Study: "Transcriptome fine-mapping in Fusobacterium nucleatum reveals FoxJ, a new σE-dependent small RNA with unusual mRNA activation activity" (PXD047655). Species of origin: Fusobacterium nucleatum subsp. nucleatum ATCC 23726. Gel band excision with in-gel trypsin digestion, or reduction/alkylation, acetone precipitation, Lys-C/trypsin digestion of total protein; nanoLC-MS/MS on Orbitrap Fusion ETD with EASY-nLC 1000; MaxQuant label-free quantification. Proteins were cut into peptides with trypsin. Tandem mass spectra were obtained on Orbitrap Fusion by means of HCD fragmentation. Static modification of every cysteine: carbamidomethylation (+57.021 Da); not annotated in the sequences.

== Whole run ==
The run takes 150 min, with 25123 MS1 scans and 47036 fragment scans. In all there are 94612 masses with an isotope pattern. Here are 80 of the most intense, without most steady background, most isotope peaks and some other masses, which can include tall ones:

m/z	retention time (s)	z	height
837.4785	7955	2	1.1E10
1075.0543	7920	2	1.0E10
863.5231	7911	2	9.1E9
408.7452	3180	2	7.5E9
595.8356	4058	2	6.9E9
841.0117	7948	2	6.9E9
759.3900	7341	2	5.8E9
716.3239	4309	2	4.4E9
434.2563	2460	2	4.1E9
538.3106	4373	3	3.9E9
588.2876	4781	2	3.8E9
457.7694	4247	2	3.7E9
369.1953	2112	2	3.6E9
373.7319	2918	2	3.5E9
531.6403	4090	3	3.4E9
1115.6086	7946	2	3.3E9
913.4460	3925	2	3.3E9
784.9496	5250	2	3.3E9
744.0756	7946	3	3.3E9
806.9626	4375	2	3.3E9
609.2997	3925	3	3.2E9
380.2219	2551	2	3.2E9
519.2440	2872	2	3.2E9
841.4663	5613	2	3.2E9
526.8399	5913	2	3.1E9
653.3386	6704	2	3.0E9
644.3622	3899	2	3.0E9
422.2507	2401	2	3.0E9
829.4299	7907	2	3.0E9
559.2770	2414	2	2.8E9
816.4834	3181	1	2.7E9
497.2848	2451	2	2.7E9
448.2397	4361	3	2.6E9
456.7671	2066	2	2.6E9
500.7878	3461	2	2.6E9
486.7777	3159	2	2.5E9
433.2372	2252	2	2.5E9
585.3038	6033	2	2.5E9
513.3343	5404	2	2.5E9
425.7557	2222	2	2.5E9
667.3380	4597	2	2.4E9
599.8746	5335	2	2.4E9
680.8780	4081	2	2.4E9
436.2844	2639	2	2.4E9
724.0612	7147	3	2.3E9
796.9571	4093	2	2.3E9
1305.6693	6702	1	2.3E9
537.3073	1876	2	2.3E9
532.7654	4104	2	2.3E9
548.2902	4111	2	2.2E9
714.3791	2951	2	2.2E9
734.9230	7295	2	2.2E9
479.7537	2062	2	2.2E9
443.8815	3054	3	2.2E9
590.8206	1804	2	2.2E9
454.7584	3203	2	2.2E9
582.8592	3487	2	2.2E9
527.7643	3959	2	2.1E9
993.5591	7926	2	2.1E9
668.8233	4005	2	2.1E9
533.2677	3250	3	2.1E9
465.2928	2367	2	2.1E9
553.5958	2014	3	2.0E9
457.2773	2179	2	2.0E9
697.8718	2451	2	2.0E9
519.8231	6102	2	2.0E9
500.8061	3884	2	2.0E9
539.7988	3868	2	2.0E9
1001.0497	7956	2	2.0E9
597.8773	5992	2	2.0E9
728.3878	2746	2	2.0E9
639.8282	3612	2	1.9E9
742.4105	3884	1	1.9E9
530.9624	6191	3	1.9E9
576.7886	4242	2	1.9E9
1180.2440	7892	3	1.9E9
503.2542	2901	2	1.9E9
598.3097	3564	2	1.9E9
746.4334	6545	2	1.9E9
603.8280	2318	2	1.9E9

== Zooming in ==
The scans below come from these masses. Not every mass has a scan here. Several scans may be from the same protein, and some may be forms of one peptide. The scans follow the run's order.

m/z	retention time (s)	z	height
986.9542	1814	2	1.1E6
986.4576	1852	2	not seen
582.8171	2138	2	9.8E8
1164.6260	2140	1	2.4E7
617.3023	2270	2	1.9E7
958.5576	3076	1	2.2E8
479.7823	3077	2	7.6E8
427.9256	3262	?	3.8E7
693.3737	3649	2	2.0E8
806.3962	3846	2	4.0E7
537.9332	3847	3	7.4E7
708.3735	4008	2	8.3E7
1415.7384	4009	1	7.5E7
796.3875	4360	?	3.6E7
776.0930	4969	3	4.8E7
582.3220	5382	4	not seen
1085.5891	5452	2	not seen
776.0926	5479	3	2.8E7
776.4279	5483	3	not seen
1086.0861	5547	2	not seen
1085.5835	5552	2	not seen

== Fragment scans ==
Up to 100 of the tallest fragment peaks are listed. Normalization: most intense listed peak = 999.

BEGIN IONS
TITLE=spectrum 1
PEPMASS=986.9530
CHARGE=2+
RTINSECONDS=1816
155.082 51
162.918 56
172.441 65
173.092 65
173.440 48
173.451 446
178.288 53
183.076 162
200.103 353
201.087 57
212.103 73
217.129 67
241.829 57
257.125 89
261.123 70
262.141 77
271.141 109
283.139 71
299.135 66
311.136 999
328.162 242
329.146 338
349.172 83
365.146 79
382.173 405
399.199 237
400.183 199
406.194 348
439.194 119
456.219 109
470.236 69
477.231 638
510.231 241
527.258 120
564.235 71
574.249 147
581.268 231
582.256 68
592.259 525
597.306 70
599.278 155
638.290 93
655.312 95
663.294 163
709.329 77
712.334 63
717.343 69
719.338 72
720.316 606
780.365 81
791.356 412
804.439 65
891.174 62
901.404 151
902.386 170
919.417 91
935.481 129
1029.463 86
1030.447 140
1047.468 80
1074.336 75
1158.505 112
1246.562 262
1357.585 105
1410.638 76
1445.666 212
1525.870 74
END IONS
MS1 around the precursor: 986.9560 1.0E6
Top hit: EAQAQAQAQQQAGAN(+0.98)AGSDK, secure, 99%
What each peak is: 173.092: a2, 183.076: b2-H2O, 200.103: int AQ, 201.087: b2, 257.125: int QQ, 262.141: y2, 271.141: int AQA, 311.136: b3-H2O, 328.162: int QAQ, 329.146: b3, 349.172: y3, 382.173: b4-H2O, 399.199: int AQAQ, 400.183: b4, 406.194: y4, 456.219: int QAQQ, 477.231: y5, 510.231: b5-H2O, 574.249: y6-H2O, 581.268: b6-H2O, 582.256: b6-NH3, 592.259: y6, 599.278: b6, 663.294: y7, 709.329: b7-H2O, 720.316: y8, 780.365: b8-H2O, 791.356: y9, 901.404: y10-H2O, 902.386: y10-NH3, 919.417: y10, 1029.463: y11-H2O, 1030.447: y11-NH3, 1047.468: y11, 1158.505: y12-NH3, 1246.562: y13, 1445.666: y15

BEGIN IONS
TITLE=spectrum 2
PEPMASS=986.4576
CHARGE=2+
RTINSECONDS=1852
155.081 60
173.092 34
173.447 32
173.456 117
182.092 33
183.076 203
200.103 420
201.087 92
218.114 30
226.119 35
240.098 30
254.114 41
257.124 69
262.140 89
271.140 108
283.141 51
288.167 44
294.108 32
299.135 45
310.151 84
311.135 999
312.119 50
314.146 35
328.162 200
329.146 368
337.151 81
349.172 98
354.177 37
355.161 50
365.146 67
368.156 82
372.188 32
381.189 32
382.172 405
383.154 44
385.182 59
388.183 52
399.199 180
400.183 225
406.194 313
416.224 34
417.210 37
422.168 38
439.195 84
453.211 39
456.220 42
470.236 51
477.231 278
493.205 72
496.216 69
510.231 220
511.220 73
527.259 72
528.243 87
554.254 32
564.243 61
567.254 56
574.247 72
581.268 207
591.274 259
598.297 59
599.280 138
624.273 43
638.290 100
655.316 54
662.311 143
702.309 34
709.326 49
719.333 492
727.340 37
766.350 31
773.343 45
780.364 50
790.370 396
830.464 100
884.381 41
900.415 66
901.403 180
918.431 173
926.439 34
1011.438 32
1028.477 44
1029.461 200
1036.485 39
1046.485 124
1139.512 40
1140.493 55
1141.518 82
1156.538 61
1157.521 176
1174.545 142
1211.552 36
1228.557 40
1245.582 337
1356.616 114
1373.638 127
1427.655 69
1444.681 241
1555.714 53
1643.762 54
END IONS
Against scan 1, this peptide measures about 0.99 Da lighter. Shared peaks include scan 1's b2, b3, b4, b6, y2, y3, y4 and y5. Shifted by that mass: that scan's y6 to 591.274, y7 to 662.311, y8 to 719.333, y9 to 790.370, y10 to 918.431.
Top hit: EAQAQAQAQQQAGANAGSDK, secure, 99%
What each peak is: 173.092: a2, 183.076: b2-H2O, 200.103: int AQ, 201.087: b2, 257.124: int QQ, 262.140: y2, 271.140: int AQA, 311.135: b3-H2O, 312.119: b3-NH3, 314.146: int AGAN, 328.162: int QAQ, 329.146: b3, 349.172: y3, 372.188: a4, 382.172: b4-H2O, 383.154: b4-NH3, 385.182: int QQQ, 388.183: y4-H2O, 399.199: int AQAQ, 400.183: b4, 406.194: y4, 456.220: int QAQQ, 477.231: y5, 510.231: b5-H2O, 511.220: b5-NH3, 528.243: b5, 574.247: y6-NH3, 581.268: b6-H2O, 591.274: y6, 599.280: b6, 662.311: y7, 702.309: y8-NH3, 709.326: b7-H2O, 719.333: y8, 727.340: b7, 773.343: y9-NH3, 780.364: b8-H2O, 790.370: y9, 900.415: y10-H2O, 901.403: y10-NH3, 918.431: y10, 926.439: b9, 1028.477: y11-H2O, 1029.461: y11-NH3, 1036.485: b10-H2O, 1046.485: y11, 1156.538: y12-H2O, 1157.521: y12-NH3, 1174.545: y12, 1228.557: y13-NH3, 1245.582: y13, 1356.616: y14-NH3, 1373.638: y14, 1427.655: y15-NH3, 1444.681: y15, 1555.714: y16-NH3, 1643.762: y17

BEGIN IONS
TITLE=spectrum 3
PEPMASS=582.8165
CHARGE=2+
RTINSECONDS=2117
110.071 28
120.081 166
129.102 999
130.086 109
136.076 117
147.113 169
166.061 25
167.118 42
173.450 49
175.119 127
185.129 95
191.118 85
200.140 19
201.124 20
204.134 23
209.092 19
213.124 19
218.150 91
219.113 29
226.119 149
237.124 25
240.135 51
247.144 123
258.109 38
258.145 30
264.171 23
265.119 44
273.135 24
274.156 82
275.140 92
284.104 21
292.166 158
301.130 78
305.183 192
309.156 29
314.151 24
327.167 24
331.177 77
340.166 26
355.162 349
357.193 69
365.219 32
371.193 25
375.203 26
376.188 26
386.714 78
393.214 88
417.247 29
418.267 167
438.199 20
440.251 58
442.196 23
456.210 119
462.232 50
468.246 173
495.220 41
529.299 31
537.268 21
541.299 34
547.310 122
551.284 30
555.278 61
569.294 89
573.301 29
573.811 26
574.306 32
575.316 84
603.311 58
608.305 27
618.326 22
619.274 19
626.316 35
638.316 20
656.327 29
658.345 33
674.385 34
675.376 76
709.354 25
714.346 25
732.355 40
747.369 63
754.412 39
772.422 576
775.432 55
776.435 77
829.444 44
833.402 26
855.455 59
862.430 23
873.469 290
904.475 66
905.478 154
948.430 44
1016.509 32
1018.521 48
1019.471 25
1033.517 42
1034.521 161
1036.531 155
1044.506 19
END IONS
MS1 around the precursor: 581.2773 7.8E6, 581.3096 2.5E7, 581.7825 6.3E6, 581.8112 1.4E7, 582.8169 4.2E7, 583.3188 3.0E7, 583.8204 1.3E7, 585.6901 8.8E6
Top hit: KYTPQEISAK, secure, 99%
What each peak is: 129.102: y1-H2O, 130.086: y1-NH3, 136.076: Y immonium, 147.113: y1, 200.140: y2-H2O, 201.124: y2-NH3, 218.150: y2, 264.171: a2, 274.156: y5²⁺, 275.140: b2-NH3, 292.166: b2, 305.183: y3, 309.156: int TPQ-H2O, 327.167: int TPQ, 355.162: int PQE, 365.219: a3, 371.193: int QEI, 375.203: b3-H2O, 376.188: b3-NH3, 386.714: y7²⁺, 393.214: b3, 418.267: y4, 456.210: int TPQE, 468.246: int PQEI, 529.299: y5-H2O, 547.310: y5, 555.278: int PQEIS, 573.811: parent-H2O²⁺, 574.306: parent-NH3²⁺, 618.326: b5, 626.316: int PQEISA, 658.345: y6-NH3, 747.369: b6, 754.412: y7-H2O, 772.422: y7, 855.455: y8-H2O, 873.469: y8, 1018.521: b9, 1036.531: y9
Apparently also in the isolation window: KEETVLTADR/2 at m/z 581.31, with 175.119: y1, 258.145: b2, 462.232: y4, 575.316: y5, 674.385: y6, 775.432: y7, 904.475: y8, 1033.517: y9

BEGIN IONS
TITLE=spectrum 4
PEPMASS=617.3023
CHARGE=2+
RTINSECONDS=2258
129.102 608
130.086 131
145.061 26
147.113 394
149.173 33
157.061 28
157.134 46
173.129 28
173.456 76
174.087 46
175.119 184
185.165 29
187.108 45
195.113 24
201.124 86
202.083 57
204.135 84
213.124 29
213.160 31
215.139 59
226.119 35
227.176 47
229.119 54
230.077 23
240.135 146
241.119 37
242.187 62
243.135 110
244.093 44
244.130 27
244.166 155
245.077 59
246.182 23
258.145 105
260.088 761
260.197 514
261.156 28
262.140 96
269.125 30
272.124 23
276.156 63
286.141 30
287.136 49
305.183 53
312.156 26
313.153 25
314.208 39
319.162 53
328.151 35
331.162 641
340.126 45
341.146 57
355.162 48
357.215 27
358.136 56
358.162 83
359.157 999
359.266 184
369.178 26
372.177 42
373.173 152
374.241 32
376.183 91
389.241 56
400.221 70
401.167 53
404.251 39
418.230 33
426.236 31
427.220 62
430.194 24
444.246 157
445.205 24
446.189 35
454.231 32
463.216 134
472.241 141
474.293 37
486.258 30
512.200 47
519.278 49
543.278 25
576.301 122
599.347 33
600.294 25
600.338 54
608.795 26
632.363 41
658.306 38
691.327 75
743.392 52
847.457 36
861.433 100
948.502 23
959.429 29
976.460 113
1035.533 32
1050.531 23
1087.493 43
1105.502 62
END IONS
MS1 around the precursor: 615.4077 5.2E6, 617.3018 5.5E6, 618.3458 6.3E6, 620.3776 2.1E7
Top hit: KEN(+0.98)GIDLSNDK, secure, 99%
What each peak is: 129.102: y1-H2O, 130.086: y1-NH3, 147.113: y1, 240.135: b2-H2O, 241.119: b2-NH3, 244.130: y2-H2O, 258.145: b2, 262.140: y2, 286.141: int N(+0.98)GI, 355.162: b3-H2O, 359.157: y3-NH3, 373.173: b3, 376.183: y3, 401.167: int N(+0.98)GID, 430.194: b4, 445.205: y4-H2O, 446.189: y4-NH3, 463.216: y4, 543.278: b5, 576.301: y5, 608.795: parent-NH3²⁺, 658.306: b6, 691.327: y6, 861.433: y8, 959.429: y9-NH3, 976.460: y9, 1087.493: b10, 1105.502: y10

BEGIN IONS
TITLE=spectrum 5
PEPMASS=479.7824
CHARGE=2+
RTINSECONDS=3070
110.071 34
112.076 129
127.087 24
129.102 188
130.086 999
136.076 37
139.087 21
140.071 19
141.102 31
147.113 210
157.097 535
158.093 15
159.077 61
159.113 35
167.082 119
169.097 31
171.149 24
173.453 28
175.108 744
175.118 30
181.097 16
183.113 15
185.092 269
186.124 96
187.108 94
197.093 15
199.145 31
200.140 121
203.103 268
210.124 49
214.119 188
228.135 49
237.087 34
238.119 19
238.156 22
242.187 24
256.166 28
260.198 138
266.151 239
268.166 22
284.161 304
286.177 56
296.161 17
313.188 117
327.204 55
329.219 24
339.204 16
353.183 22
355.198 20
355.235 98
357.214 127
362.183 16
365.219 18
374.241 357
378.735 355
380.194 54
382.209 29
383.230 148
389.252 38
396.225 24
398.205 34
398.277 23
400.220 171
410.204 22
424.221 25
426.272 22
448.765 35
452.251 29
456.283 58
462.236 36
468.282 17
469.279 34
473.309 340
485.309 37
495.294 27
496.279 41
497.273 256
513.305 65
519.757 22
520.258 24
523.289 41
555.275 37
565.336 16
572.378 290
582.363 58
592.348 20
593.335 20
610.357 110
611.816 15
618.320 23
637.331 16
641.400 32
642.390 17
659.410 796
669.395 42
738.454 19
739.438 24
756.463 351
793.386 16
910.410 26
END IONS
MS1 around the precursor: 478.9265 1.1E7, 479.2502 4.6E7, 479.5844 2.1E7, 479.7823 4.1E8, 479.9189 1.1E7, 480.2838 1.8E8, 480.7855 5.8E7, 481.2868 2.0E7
Top hit: TTPSVVNIK, secure, 99%
What each peak is: 129.102: y1-H2O, 130.086: y1-NH3, 147.113: y1, 159.113: int SV-CO, 169.097: int SV-H2O, 171.149: int VV-CO, 175.108: a2, 185.092: b2-H2O, 186.124: int VN-CO, 187.108: int SV, 199.145: int VV, 200.140: int NI-CO, 203.103: b2, 214.119: int VN, 228.135: int NI, 242.187: y2-H2O, 260.198: y2, 266.151: int PSV-H2O, 268.166: int SVV-H2O, 284.161: int PSV, 286.177: int SVV, 313.188: int VVN, 327.204: int VNI, 357.214: y3-NH3, 374.241: y3, 378.735: y7²⁺, 383.230: int PSVV, 400.220: int SVVN, 426.272: int VVNI, 456.283: y4-NH3, 473.309: y4, 497.273: int PSVVN, 572.378: y5, 610.357: int PSVVNI, 641.400: y6-H2O, 659.410: y6, 738.454: y7-H2O, 739.438: y7-NH3, 756.463: y7

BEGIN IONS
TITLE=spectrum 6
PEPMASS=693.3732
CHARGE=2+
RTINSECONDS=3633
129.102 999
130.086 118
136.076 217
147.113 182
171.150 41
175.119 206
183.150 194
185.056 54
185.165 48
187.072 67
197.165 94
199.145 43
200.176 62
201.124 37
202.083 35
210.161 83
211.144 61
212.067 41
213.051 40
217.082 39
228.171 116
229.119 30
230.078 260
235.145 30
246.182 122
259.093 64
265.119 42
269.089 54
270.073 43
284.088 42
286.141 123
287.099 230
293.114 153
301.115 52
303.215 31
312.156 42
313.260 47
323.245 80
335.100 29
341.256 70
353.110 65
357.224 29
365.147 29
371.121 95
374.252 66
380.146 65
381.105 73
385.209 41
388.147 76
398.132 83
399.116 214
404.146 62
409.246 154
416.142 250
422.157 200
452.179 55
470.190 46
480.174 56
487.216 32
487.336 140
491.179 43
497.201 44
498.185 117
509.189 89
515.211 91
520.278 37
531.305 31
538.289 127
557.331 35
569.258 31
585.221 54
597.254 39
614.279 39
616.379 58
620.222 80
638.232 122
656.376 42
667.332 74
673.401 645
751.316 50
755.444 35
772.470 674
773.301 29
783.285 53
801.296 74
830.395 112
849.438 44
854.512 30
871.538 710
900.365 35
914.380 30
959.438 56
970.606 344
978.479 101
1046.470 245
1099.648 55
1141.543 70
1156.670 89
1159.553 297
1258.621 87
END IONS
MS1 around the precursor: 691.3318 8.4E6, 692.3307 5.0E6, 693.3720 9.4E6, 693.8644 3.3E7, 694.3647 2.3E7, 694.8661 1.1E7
Top hit: DNGEVVVGEIAKR, secure, 99%
What each peak is: 171.150: int VV-CO, 175.119: y1, 187.072: int GE, 199.145: int VV, 201.124: int EV-CO, 202.083: a2, 212.067: b2-H2O, 213.051: b2-NH3, 229.119: int EV, 230.078: b2, 269.089: b3-H2O, 270.073: b3-NH3, 286.141: int GEV, 287.099: b3, 301.115: int NGE, 303.215: y2, 357.224: y3-NH3, 374.252: y3, 385.209: int GEVV, 388.147: a4, 398.132: b4-H2O, 399.116: b4-NH3, 416.142: b4, 487.216: a5, 487.336: y4, 497.201: b5-H2O, 498.185: b5-NH3, 515.211: b5, 597.254: b6-NH3, 614.279: b6, 616.379: y5, 656.376: y6-NH3, 673.401: y6, 755.444: y7-NH3, 772.470: y7, 854.512: y8-NH3, 871.538: y8, 970.606: y9, 1099.648: y10, 1156.670: y11
Apparently also in the isolation window: KVISEYEEYVK/2 at m/z 693.86, with 147.113: y1, 228.171: b2, 246.182: y2, 341.256: b3, 409.246: y3, 538.289: y4, 557.331: b5, 667.332: y5, 830.395: y6, 849.438: b7, 959.438: y7, 978.479: b8, 1046.470: y8, 1141.543: b9, 1159.553: y9, 1258.621: y10

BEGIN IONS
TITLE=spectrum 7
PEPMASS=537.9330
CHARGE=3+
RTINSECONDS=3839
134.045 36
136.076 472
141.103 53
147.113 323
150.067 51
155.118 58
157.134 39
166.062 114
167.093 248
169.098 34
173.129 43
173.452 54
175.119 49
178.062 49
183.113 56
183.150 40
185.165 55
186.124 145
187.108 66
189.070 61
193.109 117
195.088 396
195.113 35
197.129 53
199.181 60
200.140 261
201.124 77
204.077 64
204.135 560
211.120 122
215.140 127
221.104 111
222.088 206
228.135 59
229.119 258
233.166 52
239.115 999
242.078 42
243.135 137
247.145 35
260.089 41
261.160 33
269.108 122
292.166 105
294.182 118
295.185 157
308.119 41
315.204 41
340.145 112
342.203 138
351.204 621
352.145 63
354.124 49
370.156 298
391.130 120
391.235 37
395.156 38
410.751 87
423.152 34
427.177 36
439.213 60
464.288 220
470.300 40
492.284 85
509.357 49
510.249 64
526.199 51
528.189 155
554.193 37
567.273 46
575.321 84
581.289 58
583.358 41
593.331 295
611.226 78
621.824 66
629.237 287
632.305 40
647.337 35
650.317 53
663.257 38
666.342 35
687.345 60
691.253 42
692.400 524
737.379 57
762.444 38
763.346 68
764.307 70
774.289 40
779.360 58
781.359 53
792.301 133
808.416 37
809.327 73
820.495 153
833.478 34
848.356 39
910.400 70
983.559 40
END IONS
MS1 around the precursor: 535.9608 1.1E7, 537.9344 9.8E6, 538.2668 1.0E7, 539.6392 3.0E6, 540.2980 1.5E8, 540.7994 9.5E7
Top hit: THMGSDYKVEIFGK, secure, 99%
What each peak is: 136.076: Y immonium, 147.113: y1, 186.124: y2-H2O, 187.108: y2-NH3, 189.070: int MG, 201.124: int VE-CO, 204.135: y2, 211.120: a2, 215.140: int EI-CO, 221.104: b2-H2O, 229.119: int VE, 233.166: int IF-CO, 239.115: b2, 242.078: int GSD-H2O, 243.135: int EI, 260.089: int GSD, 261.160: int IF, 269.108: int HM, 292.166: int YK, 342.203: int VEI, 351.204: y3, 352.145: b3-H2O, 370.156: b3, 391.130: int MGSD, 391.235: int YKV, 410.751: y7²⁺, 423.152: int GSDY, 427.177: b4, 464.288: y4, 470.300: int KVEI, 492.284: y8²⁺, 575.321: y5-H2O, 593.331: y5, 611.226: b6-H2O, 621.824: y11²⁺, 629.237: b6, 687.345: y12²⁺, 692.400: y6, 764.307: a7, 774.289: b7-H2O, 792.301: b7, 820.495: y7, 983.559: y8

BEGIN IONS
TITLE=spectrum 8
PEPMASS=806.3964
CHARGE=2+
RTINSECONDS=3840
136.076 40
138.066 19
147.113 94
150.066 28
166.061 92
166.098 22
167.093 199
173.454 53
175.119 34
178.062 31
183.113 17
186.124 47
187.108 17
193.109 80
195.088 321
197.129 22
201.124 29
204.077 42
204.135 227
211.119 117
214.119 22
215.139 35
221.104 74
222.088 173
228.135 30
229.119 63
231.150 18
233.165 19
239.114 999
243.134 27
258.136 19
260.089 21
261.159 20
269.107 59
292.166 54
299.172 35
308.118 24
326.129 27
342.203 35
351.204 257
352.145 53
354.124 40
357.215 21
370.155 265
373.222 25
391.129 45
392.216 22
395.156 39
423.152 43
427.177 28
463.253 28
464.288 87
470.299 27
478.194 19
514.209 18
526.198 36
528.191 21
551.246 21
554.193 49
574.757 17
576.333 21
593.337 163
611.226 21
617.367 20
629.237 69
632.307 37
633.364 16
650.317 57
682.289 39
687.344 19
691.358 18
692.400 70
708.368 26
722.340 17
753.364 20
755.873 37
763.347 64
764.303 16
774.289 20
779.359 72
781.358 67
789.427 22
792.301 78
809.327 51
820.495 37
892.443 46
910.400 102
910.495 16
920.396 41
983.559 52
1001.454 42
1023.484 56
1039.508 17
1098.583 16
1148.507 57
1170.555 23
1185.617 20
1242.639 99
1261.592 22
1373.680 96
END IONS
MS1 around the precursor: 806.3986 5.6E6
Same neutral mass as scan 7, at another charge and at about the same time. The peaks in common include that scan's y2, y3, y4, y5, y6, y7, y8 and y12²⁺.
Top hit: THMGSDYKVEIFGK, secure, 99%
What each peak is: 136.076: Y immonium, 147.113: y1, 186.124: y2-H2O, 187.108: y2-NH3, 201.124: int VE-CO, 204.135: y2, 211.119: a2, 215.139: int EI-CO, 221.104: b2-H2O, 229.119: int VE, 233.165: int IF-CO, 239.114: b2, 243.134: int EI, 260.089: int GSD, 261.159: int IF, 269.107: int HM, 292.166: int YK, 326.129: int HMG, 342.203: int VEI, 351.204: y3, 352.145: b3-H2O, 357.215: int KVE, 370.155: b3, 391.129: int MGSD, 423.152: int GSDY, 427.177: b4, 464.288: y4, 470.299: int KVEI, 514.209: b5, 574.757: b10²⁺, 593.337: y5, 611.226: b6-H2O, 629.237: b6, 687.344: y12²⁺, 692.400: y6, 755.873: y13²⁺, 764.303: a7, 774.289: b7-H2O, 792.301: b7, 820.495: y7, 920.396: b8, 983.559: y8, 1001.454: b9-H2O, 1098.583: y9, 1148.507: b10, 1185.617: y10, 1242.639: y11, 1261.592: b11, 1373.680: y12

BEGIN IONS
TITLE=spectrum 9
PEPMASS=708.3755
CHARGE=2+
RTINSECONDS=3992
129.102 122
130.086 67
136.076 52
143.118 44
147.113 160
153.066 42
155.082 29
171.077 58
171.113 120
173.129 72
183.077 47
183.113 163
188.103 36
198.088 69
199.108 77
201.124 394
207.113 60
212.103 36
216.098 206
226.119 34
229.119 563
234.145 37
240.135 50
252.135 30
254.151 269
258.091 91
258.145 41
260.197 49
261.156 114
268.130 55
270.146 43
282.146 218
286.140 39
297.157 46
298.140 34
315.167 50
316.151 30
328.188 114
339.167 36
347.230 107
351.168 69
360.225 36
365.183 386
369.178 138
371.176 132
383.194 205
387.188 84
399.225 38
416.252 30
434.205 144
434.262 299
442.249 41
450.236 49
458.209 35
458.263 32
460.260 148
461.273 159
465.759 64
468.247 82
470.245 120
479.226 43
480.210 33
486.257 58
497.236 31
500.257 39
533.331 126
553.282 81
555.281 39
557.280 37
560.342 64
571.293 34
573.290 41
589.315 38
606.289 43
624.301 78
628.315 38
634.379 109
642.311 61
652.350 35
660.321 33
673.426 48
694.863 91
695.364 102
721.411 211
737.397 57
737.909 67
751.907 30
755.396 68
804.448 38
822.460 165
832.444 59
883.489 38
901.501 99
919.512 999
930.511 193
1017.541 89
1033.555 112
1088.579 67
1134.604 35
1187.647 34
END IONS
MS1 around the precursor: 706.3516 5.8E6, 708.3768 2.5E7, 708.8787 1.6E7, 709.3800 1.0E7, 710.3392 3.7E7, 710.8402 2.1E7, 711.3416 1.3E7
Top hit: (-17.03)-QAVTNPTSTVSSIK, secure, 99%
What each peak is: 129.102: y1-H2O, 130.086: y1-NH3, 143.118: int AV-CO, 147.113: y1, 155.082: a2, 171.113: int AV, 173.129: int VT-CO, 183.077: b2, 183.113: int VT-H2O, 188.103: int TN-CO, 198.088: int TN-H2O, 199.108: int PT, 201.124: int VT, 212.103: int NP, 216.098: int TN, 254.151: a3, 260.197: y2, 268.130: int PTS-H2O, 282.146: b3, 286.140: int PTS, 297.157: int VTN-H2O, 315.167: int VTN, 347.230: y3, 365.183: b4-H2O, 383.194: b4, 387.188: int PTST, 416.252: y4-H2O, 434.262: y4, 460.260: y9²⁺, 479.226: b5-H2O, 480.210: b5-NH3, 486.257: int PTSTV, 497.236: b5, 533.331: y5, 573.290: int PTSTVS, 634.379: y6, 721.411: y7, 804.448: y8-H2O, 822.460: y8, 901.501: y9-H2O, 919.512: y9, 1033.555: y10, 1134.604: y11

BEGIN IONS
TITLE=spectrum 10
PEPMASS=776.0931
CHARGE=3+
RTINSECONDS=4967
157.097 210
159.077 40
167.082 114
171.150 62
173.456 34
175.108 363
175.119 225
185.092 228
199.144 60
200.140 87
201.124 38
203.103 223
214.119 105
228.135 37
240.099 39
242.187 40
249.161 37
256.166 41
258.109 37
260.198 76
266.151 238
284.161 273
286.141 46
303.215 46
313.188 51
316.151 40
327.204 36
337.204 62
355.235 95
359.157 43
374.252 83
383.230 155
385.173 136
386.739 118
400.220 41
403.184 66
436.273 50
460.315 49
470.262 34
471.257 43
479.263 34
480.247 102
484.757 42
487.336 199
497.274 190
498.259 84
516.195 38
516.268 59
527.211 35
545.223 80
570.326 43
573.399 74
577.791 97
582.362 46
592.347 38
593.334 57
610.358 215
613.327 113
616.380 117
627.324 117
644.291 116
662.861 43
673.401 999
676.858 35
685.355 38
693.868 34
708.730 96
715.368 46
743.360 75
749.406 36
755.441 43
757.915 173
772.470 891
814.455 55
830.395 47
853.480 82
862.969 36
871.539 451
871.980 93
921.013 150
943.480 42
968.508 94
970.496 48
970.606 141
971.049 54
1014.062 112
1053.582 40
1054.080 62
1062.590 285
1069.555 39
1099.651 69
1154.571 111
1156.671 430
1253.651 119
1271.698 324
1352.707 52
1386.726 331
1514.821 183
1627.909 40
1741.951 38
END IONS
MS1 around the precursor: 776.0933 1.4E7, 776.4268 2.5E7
Relative to scan 6, this peptide measures about 940.53 Da heavier. The peaks in common include that scan's y4, y5, y6, y7, y8, y9, y10 and y11.
Top hit: TTPSVVNIKDN(+0.98)GEVVVGEIAKR, secure, 99%
What each peak is: 157.097: int VG, 171.150: int VV-CO, 175.108: a2, 175.119: y1, 185.092: b2-H2O, 199.144: int VV, 200.140: int AK, 203.103: b2, 214.119: int VN, 228.135: int NI, 242.187: int IK, 256.166: int VVG, 266.151: int PSV-H2O, 284.161: int PSV, 286.141: int TPS, 303.215: y2, 313.188: int VVN, 327.204: int VNI, 337.204: y6²⁺, 355.235: int VVVG, 359.157: int KDN(+0.98), 374.252: y3, 383.230: int PSVV, 386.739: y7²⁺, 400.220: int SVVN, 436.273: y8²⁺, 471.257: int NIKD, 487.336: y4, 497.274: int PSVVN, 570.326: y11-NH3²⁺, 610.358: int PSVVNI, 616.380: y5, 673.401: y6, 685.355: y13-NH3²⁺, 693.868: y13²⁺, 708.730: y20³⁺, 749.406: y14-NH3²⁺, 755.441: y7-NH3, 757.915: y14²⁺, 772.470: y7, 814.455: y15²⁺, 862.969: y16-NH3²⁺, 871.539: y8, 921.013: y17²⁺, 968.508: b19-NH3²⁺, 970.606: y9, 1014.062: y19²⁺, 1053.582: y20-H2O²⁺, 1054.080: y20-NH3²⁺, 1062.590: y20²⁺, 1099.651: y10, 1156.671: y11, 1271.698: y12, 1386.726: y13, 1514.821: y14, 1627.909: y15, 1741.951: y16

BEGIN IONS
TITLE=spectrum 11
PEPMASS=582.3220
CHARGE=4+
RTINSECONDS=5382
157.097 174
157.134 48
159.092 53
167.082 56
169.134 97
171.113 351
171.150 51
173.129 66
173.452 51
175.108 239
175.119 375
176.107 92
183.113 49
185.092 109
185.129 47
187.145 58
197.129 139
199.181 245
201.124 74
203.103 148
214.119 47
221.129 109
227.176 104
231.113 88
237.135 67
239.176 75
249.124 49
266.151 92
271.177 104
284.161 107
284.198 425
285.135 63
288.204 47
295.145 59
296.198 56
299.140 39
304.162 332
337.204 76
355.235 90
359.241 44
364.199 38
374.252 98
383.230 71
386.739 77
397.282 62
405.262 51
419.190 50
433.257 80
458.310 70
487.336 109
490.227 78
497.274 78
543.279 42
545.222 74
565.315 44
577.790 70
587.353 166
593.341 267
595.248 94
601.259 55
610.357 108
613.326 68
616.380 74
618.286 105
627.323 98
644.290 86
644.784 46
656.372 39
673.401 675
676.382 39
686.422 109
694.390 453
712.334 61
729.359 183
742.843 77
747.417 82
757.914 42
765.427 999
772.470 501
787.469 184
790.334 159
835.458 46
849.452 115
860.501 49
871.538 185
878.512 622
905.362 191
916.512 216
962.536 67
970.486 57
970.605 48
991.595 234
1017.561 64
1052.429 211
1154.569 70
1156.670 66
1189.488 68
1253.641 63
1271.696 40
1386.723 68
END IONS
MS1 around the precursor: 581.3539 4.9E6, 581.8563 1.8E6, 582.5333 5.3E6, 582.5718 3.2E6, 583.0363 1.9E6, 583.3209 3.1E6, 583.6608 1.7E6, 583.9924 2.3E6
Same neutral mass as scan 10, at another charge, but 7 min later. Recurring here: scan 10's y7, y7²⁺, y8, y9, y11, y12, y13 and y14²⁺.
Top hit: TTPSVVNIKDN(+0.98)GEVVVGEIAKR, probable, 95%
What each peak is: 175.108: a2, 175.119: y1, 185.092: b2-H2O, 203.103: b2, 266.151: int PSV-H2O, 284.161: int PSV, 337.204: y6²⁺, 355.235: int VVVG, 374.252: y3, 383.230: int PSVV, 386.739: y7²⁺, 487.336: y4, 497.274: int PSVVN, 610.357: int PSVVNI, 616.380: y5, 656.372: y6-NH3, 673.401: y6, 676.382: y19³⁺, 757.914: y14²⁺, 772.470: y7, 871.538: y8, 970.605: y9, 1156.670: y11, 1271.696: y12, 1386.723: y13

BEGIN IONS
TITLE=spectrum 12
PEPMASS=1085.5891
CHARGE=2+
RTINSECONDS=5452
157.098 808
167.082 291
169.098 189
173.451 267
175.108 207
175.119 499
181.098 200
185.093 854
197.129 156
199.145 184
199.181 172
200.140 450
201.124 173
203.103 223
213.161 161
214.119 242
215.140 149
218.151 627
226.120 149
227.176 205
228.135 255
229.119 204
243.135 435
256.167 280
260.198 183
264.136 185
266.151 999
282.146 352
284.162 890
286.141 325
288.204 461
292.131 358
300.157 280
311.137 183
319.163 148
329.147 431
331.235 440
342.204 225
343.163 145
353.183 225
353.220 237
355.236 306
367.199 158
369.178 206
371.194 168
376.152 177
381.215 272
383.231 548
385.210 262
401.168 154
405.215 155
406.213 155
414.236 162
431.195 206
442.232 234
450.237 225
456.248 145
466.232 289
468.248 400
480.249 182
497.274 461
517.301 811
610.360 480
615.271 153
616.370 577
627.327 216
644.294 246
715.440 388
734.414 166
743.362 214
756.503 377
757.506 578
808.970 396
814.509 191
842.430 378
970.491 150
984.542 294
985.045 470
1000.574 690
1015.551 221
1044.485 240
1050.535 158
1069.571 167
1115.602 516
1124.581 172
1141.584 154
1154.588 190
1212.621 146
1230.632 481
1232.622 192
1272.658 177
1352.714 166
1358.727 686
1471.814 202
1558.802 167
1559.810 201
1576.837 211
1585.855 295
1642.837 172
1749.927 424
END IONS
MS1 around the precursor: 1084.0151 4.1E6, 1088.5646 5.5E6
Relative to scan 10, the neutral mass is about 156.09 Da lighter. The peaks in common include scan 10's b2. Shifted by that mass: scan 10's y3 to 218.151 (y2 here), y4 to 331.235 (y3 here), y6 to 517.301 (y5 here), y7 to 616.370 (y6 here), y8 to 715.440 (y7 here).
Top hit: TTPSVVNIKDN(+0.98)GEVVVGEIAK, secure, 99%
What each peak is: 175.108: a2, 185.093: b2-H2O, 200.140: y2-H2O, 201.124: y2-NH3, 203.103: b2, 218.151: y2, 256.167: int VVG, 266.151: int PSV-H2O, 282.146: b3-H2O, 284.162: int PSV, 286.141: int TPS, 300.157: b3, 331.235: y3, 355.236: int VVVG, 369.178: b4-H2O, 371.194: int GEIA, 383.231: int PSVV, 385.210: int TPSV, 401.168: int N(+0.98)GEV, 468.248: b5-H2O, 497.274: int PSVVN, 517.301: y5, 610.360: int PSVVNI, 616.370: y6, 715.440: y7, 814.509: y8, 984.542: y19²⁺, 985.045: y19²⁺ isotope, 1000.574: y10, 1115.602: y11, 1212.621: y12-H2O, 1230.632: y12, 1358.727: y13, 1471.814: y14, 1585.855: y15

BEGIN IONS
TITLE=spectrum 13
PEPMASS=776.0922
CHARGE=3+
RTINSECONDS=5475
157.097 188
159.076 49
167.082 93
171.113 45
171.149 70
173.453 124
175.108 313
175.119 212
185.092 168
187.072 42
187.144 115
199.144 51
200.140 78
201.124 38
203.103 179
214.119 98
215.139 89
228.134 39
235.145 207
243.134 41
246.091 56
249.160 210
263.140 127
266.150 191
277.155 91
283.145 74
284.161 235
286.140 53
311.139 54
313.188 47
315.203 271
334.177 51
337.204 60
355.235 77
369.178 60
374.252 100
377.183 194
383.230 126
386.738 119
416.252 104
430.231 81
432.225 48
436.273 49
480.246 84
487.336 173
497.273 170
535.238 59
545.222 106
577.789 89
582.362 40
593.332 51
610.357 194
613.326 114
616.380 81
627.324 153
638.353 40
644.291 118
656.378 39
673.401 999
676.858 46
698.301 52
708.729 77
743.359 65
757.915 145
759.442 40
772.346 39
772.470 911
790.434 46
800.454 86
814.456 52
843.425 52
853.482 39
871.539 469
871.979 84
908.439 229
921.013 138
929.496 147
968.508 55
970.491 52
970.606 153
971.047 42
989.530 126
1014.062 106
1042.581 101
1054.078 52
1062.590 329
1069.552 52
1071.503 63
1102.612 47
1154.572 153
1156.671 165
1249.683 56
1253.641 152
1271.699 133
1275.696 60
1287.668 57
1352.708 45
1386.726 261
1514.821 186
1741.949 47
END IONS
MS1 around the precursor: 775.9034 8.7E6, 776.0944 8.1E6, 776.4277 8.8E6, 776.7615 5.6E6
Same precursor as scan 10, but 8 min later. Shared peaks include that scan's y14, y14²⁺, y15²⁺, y16, y17²⁺, y19²⁺, y20²⁺ and y20³⁺.
Top hit: TTPSVVNIKDN(+0.98)GEVVVGEIAKR, secure, 99%
What each peak is: 157.097: int VG, 159.076: int GE-CO, 171.149: int VV-CO, 175.108: a2, 175.119: y1, 185.092: b2-H2O, 187.072: int GE, 199.144: int VV, 200.140: int AK, 203.103: b2, 214.119: int VN, 215.139: int EI-CO, 228.134: int NI, 243.134: int EI, 266.150: int PSV-H2O, 284.161: int PSV, 286.140: int TPS, 313.188: int VVN, 337.204: y6²⁺, 355.235: int VVVG, 369.178: b4-H2O, 374.252: y3, 383.230: int PSVV, 386.738: y7²⁺, 436.273: y8²⁺, 487.336: y4, 497.273: int PSVVN, 610.357: int PSVVNI, 616.380: y5, 656.378: y6-NH3, 673.401: y6, 708.729: y20³⁺, 757.915: y14²⁺, 772.470: y7, 814.456: y15²⁺, 871.539: y8, 921.013: y17²⁺, 968.508: b19-NH3²⁺, 970.606: y9, 1014.062: y19²⁺, 1054.078: y20-NH3²⁺, 1062.590: y20²⁺, 1156.671: y11, 1271.699: y12, 1386.726: y13, 1514.821: y14, 1741.949: y16

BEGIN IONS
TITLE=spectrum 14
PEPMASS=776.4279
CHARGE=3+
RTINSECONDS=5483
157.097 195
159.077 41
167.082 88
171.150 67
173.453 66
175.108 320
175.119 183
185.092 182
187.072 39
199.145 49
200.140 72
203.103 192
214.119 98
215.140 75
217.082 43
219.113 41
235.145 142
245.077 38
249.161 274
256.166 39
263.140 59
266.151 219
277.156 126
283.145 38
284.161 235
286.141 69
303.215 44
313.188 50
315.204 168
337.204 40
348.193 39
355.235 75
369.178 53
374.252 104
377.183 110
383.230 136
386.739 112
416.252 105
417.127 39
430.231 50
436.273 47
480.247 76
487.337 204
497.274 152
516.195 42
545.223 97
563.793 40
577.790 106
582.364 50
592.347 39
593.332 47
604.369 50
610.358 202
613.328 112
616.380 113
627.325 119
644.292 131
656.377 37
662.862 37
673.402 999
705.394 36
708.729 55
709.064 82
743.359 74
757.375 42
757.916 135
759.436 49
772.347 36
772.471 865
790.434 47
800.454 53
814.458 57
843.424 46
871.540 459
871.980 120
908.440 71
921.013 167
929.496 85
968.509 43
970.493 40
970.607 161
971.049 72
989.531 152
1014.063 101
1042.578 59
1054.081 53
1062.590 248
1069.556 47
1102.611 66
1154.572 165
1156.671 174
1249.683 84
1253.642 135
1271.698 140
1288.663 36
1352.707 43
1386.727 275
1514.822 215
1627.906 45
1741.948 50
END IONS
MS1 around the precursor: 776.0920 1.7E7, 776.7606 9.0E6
Top hit: TTPSVVNIKDN(+0.98)GEVVVGEIAKR via the M+1 peak, probable, 90%
What each peak is: 157.097: int VG, 159.077: int GE-CO, 171.150: int VV-CO, 175.108: a2, 175.119: y1, 185.092: b2-H2O, 187.072: int GE, 199.145: int VV, 200.140: int AK, 203.103: b2, 214.119: int VN, 256.166: int VVG, 266.151: int PSV-H2O, 284.161: int PSV, 286.141: int TPS, 303.215: y2, 313.188: int VVN, 337.204: y6²⁺, 355.235: int VVVG, 369.178: b4-H2O, 374.252: y3, 383.230: int PSVV, 386.739: y7²⁺, 417.127: int DN(+0.98)GE, 436.273: y8²⁺, 487.337: y4, 497.274: int PSVVN, 610.358: int PSVVNI, 616.380: y5, 656.377: y6-NH3, 673.402: y6, 708.729: y20³⁺, 709.064: y20³⁺ isotope, 757.916: y14²⁺, 772.471: y7, 814.458: y15²⁺, 871.540: y8, 921.013: y17²⁺, 968.509: b19-NH3²⁺, 970.607: y9, 1014.063: y19²⁺, 1054.081: y20-NH3²⁺, 1062.590: y20²⁺, 1156.671: y11, 1271.698: y12, 1386.727: y13, 1514.822: y14, 1627.906: y15, 1741.948: y16

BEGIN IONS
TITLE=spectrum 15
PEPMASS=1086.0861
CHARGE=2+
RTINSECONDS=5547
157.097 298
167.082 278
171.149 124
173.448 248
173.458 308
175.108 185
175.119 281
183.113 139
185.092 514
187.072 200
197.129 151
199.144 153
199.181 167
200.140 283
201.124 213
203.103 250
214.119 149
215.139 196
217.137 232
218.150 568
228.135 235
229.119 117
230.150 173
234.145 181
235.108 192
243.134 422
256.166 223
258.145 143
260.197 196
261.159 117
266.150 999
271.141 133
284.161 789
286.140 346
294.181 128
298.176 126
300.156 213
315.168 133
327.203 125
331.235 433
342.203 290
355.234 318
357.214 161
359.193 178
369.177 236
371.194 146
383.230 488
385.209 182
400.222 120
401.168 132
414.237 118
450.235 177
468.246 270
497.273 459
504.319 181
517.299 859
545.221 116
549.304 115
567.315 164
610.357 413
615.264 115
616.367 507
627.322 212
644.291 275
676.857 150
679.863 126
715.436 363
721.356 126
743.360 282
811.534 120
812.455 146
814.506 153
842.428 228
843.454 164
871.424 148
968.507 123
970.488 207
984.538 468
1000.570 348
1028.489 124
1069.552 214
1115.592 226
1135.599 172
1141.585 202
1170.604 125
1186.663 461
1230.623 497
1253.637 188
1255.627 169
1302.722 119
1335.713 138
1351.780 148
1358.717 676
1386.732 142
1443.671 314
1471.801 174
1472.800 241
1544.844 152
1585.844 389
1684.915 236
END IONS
Top hit: TTPSVVNIKDN(+0.98)GEVVVGEIAK via the M+1 peak, probable, 90%
What each peak is: 175.108: a2, 185.092: b2-H2O, 200.140: y2-H2O, 201.124: y2-NH3, 203.103: b2, 218.150: y2, 256.166: int VVG, 266.150: int PSV-H2O, 284.161: int PSV, 286.140: int TPS, 300.156: b3, 327.203: int VNI, 331.235: y3, 355.234: int VVVG, 357.214: int IKD, 369.177: b4-H2O, 371.194: int GEIA, 383.230: int PSVV, 385.209: int TPSV, 400.222: int SVVN, 401.168: int N(+0.98)GEV, 468.246: b5-H2O, 497.273: int PSVVN, 517.299: y5, 567.315: b6-H2O, 610.357: int PSVVNI, 616.367: y6, 679.863: y13²⁺, 715.436: y7, 812.455: b8, 814.506: y8, 968.507: b19-NH3²⁺, 984.538: y19²⁺, 1000.570: y10, 1115.592: y11, 1170.604: b11, 1230.623: y12, 1358.717: y13, 1471.801: y14, 1472.800: y14 isotope, 1585.844: y15, 1684.915: y16

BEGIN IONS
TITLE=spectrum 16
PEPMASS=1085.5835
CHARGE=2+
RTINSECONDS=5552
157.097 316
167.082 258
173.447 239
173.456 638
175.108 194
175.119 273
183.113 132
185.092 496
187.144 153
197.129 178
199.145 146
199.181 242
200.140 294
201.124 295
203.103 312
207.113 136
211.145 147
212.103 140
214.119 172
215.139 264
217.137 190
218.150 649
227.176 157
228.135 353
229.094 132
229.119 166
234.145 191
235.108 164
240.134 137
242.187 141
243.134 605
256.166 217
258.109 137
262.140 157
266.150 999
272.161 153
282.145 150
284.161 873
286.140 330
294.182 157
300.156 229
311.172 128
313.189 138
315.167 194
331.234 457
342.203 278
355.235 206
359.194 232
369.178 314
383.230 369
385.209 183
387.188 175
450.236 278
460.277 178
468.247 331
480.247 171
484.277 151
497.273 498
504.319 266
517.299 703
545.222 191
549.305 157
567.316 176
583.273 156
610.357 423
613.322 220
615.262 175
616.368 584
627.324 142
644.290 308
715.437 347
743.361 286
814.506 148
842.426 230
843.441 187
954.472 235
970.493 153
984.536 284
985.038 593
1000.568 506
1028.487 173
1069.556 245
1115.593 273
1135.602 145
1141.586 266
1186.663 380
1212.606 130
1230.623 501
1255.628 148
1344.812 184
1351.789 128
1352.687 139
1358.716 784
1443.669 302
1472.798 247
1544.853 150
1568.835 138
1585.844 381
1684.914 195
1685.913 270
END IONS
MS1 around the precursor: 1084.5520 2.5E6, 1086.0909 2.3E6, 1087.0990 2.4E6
Same precursor as scan 12, but 2 min later. The peaks in common include scan 12's y7, y8, y10, y11, y12, y13, y15 and y19²⁺.
Top hit: TTPSVVNIKDN(+0.98)GEVVVGEIAK, secure, 99%
What each peak is: 175.108: a2, 185.092: b2-H2O, 200.140: y2-H2O, 201.124: y2-NH3, 203.103: b2, 218.150: y2, 256.166: int VVG, 266.150: int PSV-H2O, 272.161: a3, 282.145: b3-H2O, 284.161: int PSV, 286.140: int TPS, 300.156: b3, 313.189: int VVN, 331.234: y3, 355.235: int VVVG, 359.194: a4, 369.178: b4-H2O, 383.230: int PSVV, 385.209: int TPSV, 387.188: b4, 460.277: y4, 468.247: b5-H2O, 497.273: int PSVVN, 517.299: y5, 567.316: b6-H2O, 610.357: int PSVVNI, 616.368: y6, 715.437: y7, 814.506: y8, 984.536: y19²⁺, 985.038: y19²⁺ isotope, 1000.568: y10, 1115.593: y11, 1212.606: y12-H2O, 1230.623: y12, 1358.716: y13, 1585.844: y15, 1684.914: y16, 1685.913: y16 isotope

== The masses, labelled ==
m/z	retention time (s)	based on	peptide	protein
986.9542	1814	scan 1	EAQAQAQAQQQAGAN(+0.98)AGSDK	a variant or close relative of dnaK
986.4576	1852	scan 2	EAQAQAQAQQQAGANAGSDK	a variant or close relative of dnaK
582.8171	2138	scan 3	KYTPQEISAK	dnaK
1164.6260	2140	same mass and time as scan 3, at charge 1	KYTPQEISAK	dnaK
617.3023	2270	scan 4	KEN(+0.98)GIDLSNDK	a variant or close relative of dnaK
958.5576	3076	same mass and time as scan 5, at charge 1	TTPSVVNIK	dnaK
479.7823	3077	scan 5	TTPSVVNIK	dnaK
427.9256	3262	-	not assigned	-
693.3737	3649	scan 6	DNGEVVVGEIAKR	dnaK
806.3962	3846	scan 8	THMGSDYKVEIFGK	dnaK
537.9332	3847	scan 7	THMGSDYKVEIFGK	dnaK
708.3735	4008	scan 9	(-17.03)-QAVTNPTSTVSSIK	dnaK
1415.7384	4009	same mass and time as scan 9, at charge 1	(-17.03)-QAVTNPTSTVSSIK	dnaK
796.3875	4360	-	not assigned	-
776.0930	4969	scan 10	TTPSVVNIKDN(+0.98)GEVVVGEIAKR	dnaK
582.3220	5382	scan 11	TTPSVVNIKDN(+0.98)GEVVVGEIAKR	dnaK
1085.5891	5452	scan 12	TTPSVVNIKDN(+0.98)GEVVVGEIAK	dnaK
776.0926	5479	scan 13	TTPSVVNIKDN(+0.98)GEVVVGEIAKR	dnaK
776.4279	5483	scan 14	TTPSVVNIKDN(+0.98)GEVVVGEIAKR via the M+1 peak	dnaK
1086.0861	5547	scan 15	TTPSVVNIKDN(+0.98)GEVVVGEIAK via the M+1 peak	dnaK
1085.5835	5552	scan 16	TTPSVVNIKDN(+0.98)GEVVVGEIAK	dnaK

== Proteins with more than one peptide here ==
- Scans 1, 2, 3, 4, 5, 6, 7, 8, 9, 10, 11, 12, 13, 14, 15 and 16: 9 peptides of Chaperone protein DnaK (dnaK, Q8RH05) or of its close relatives.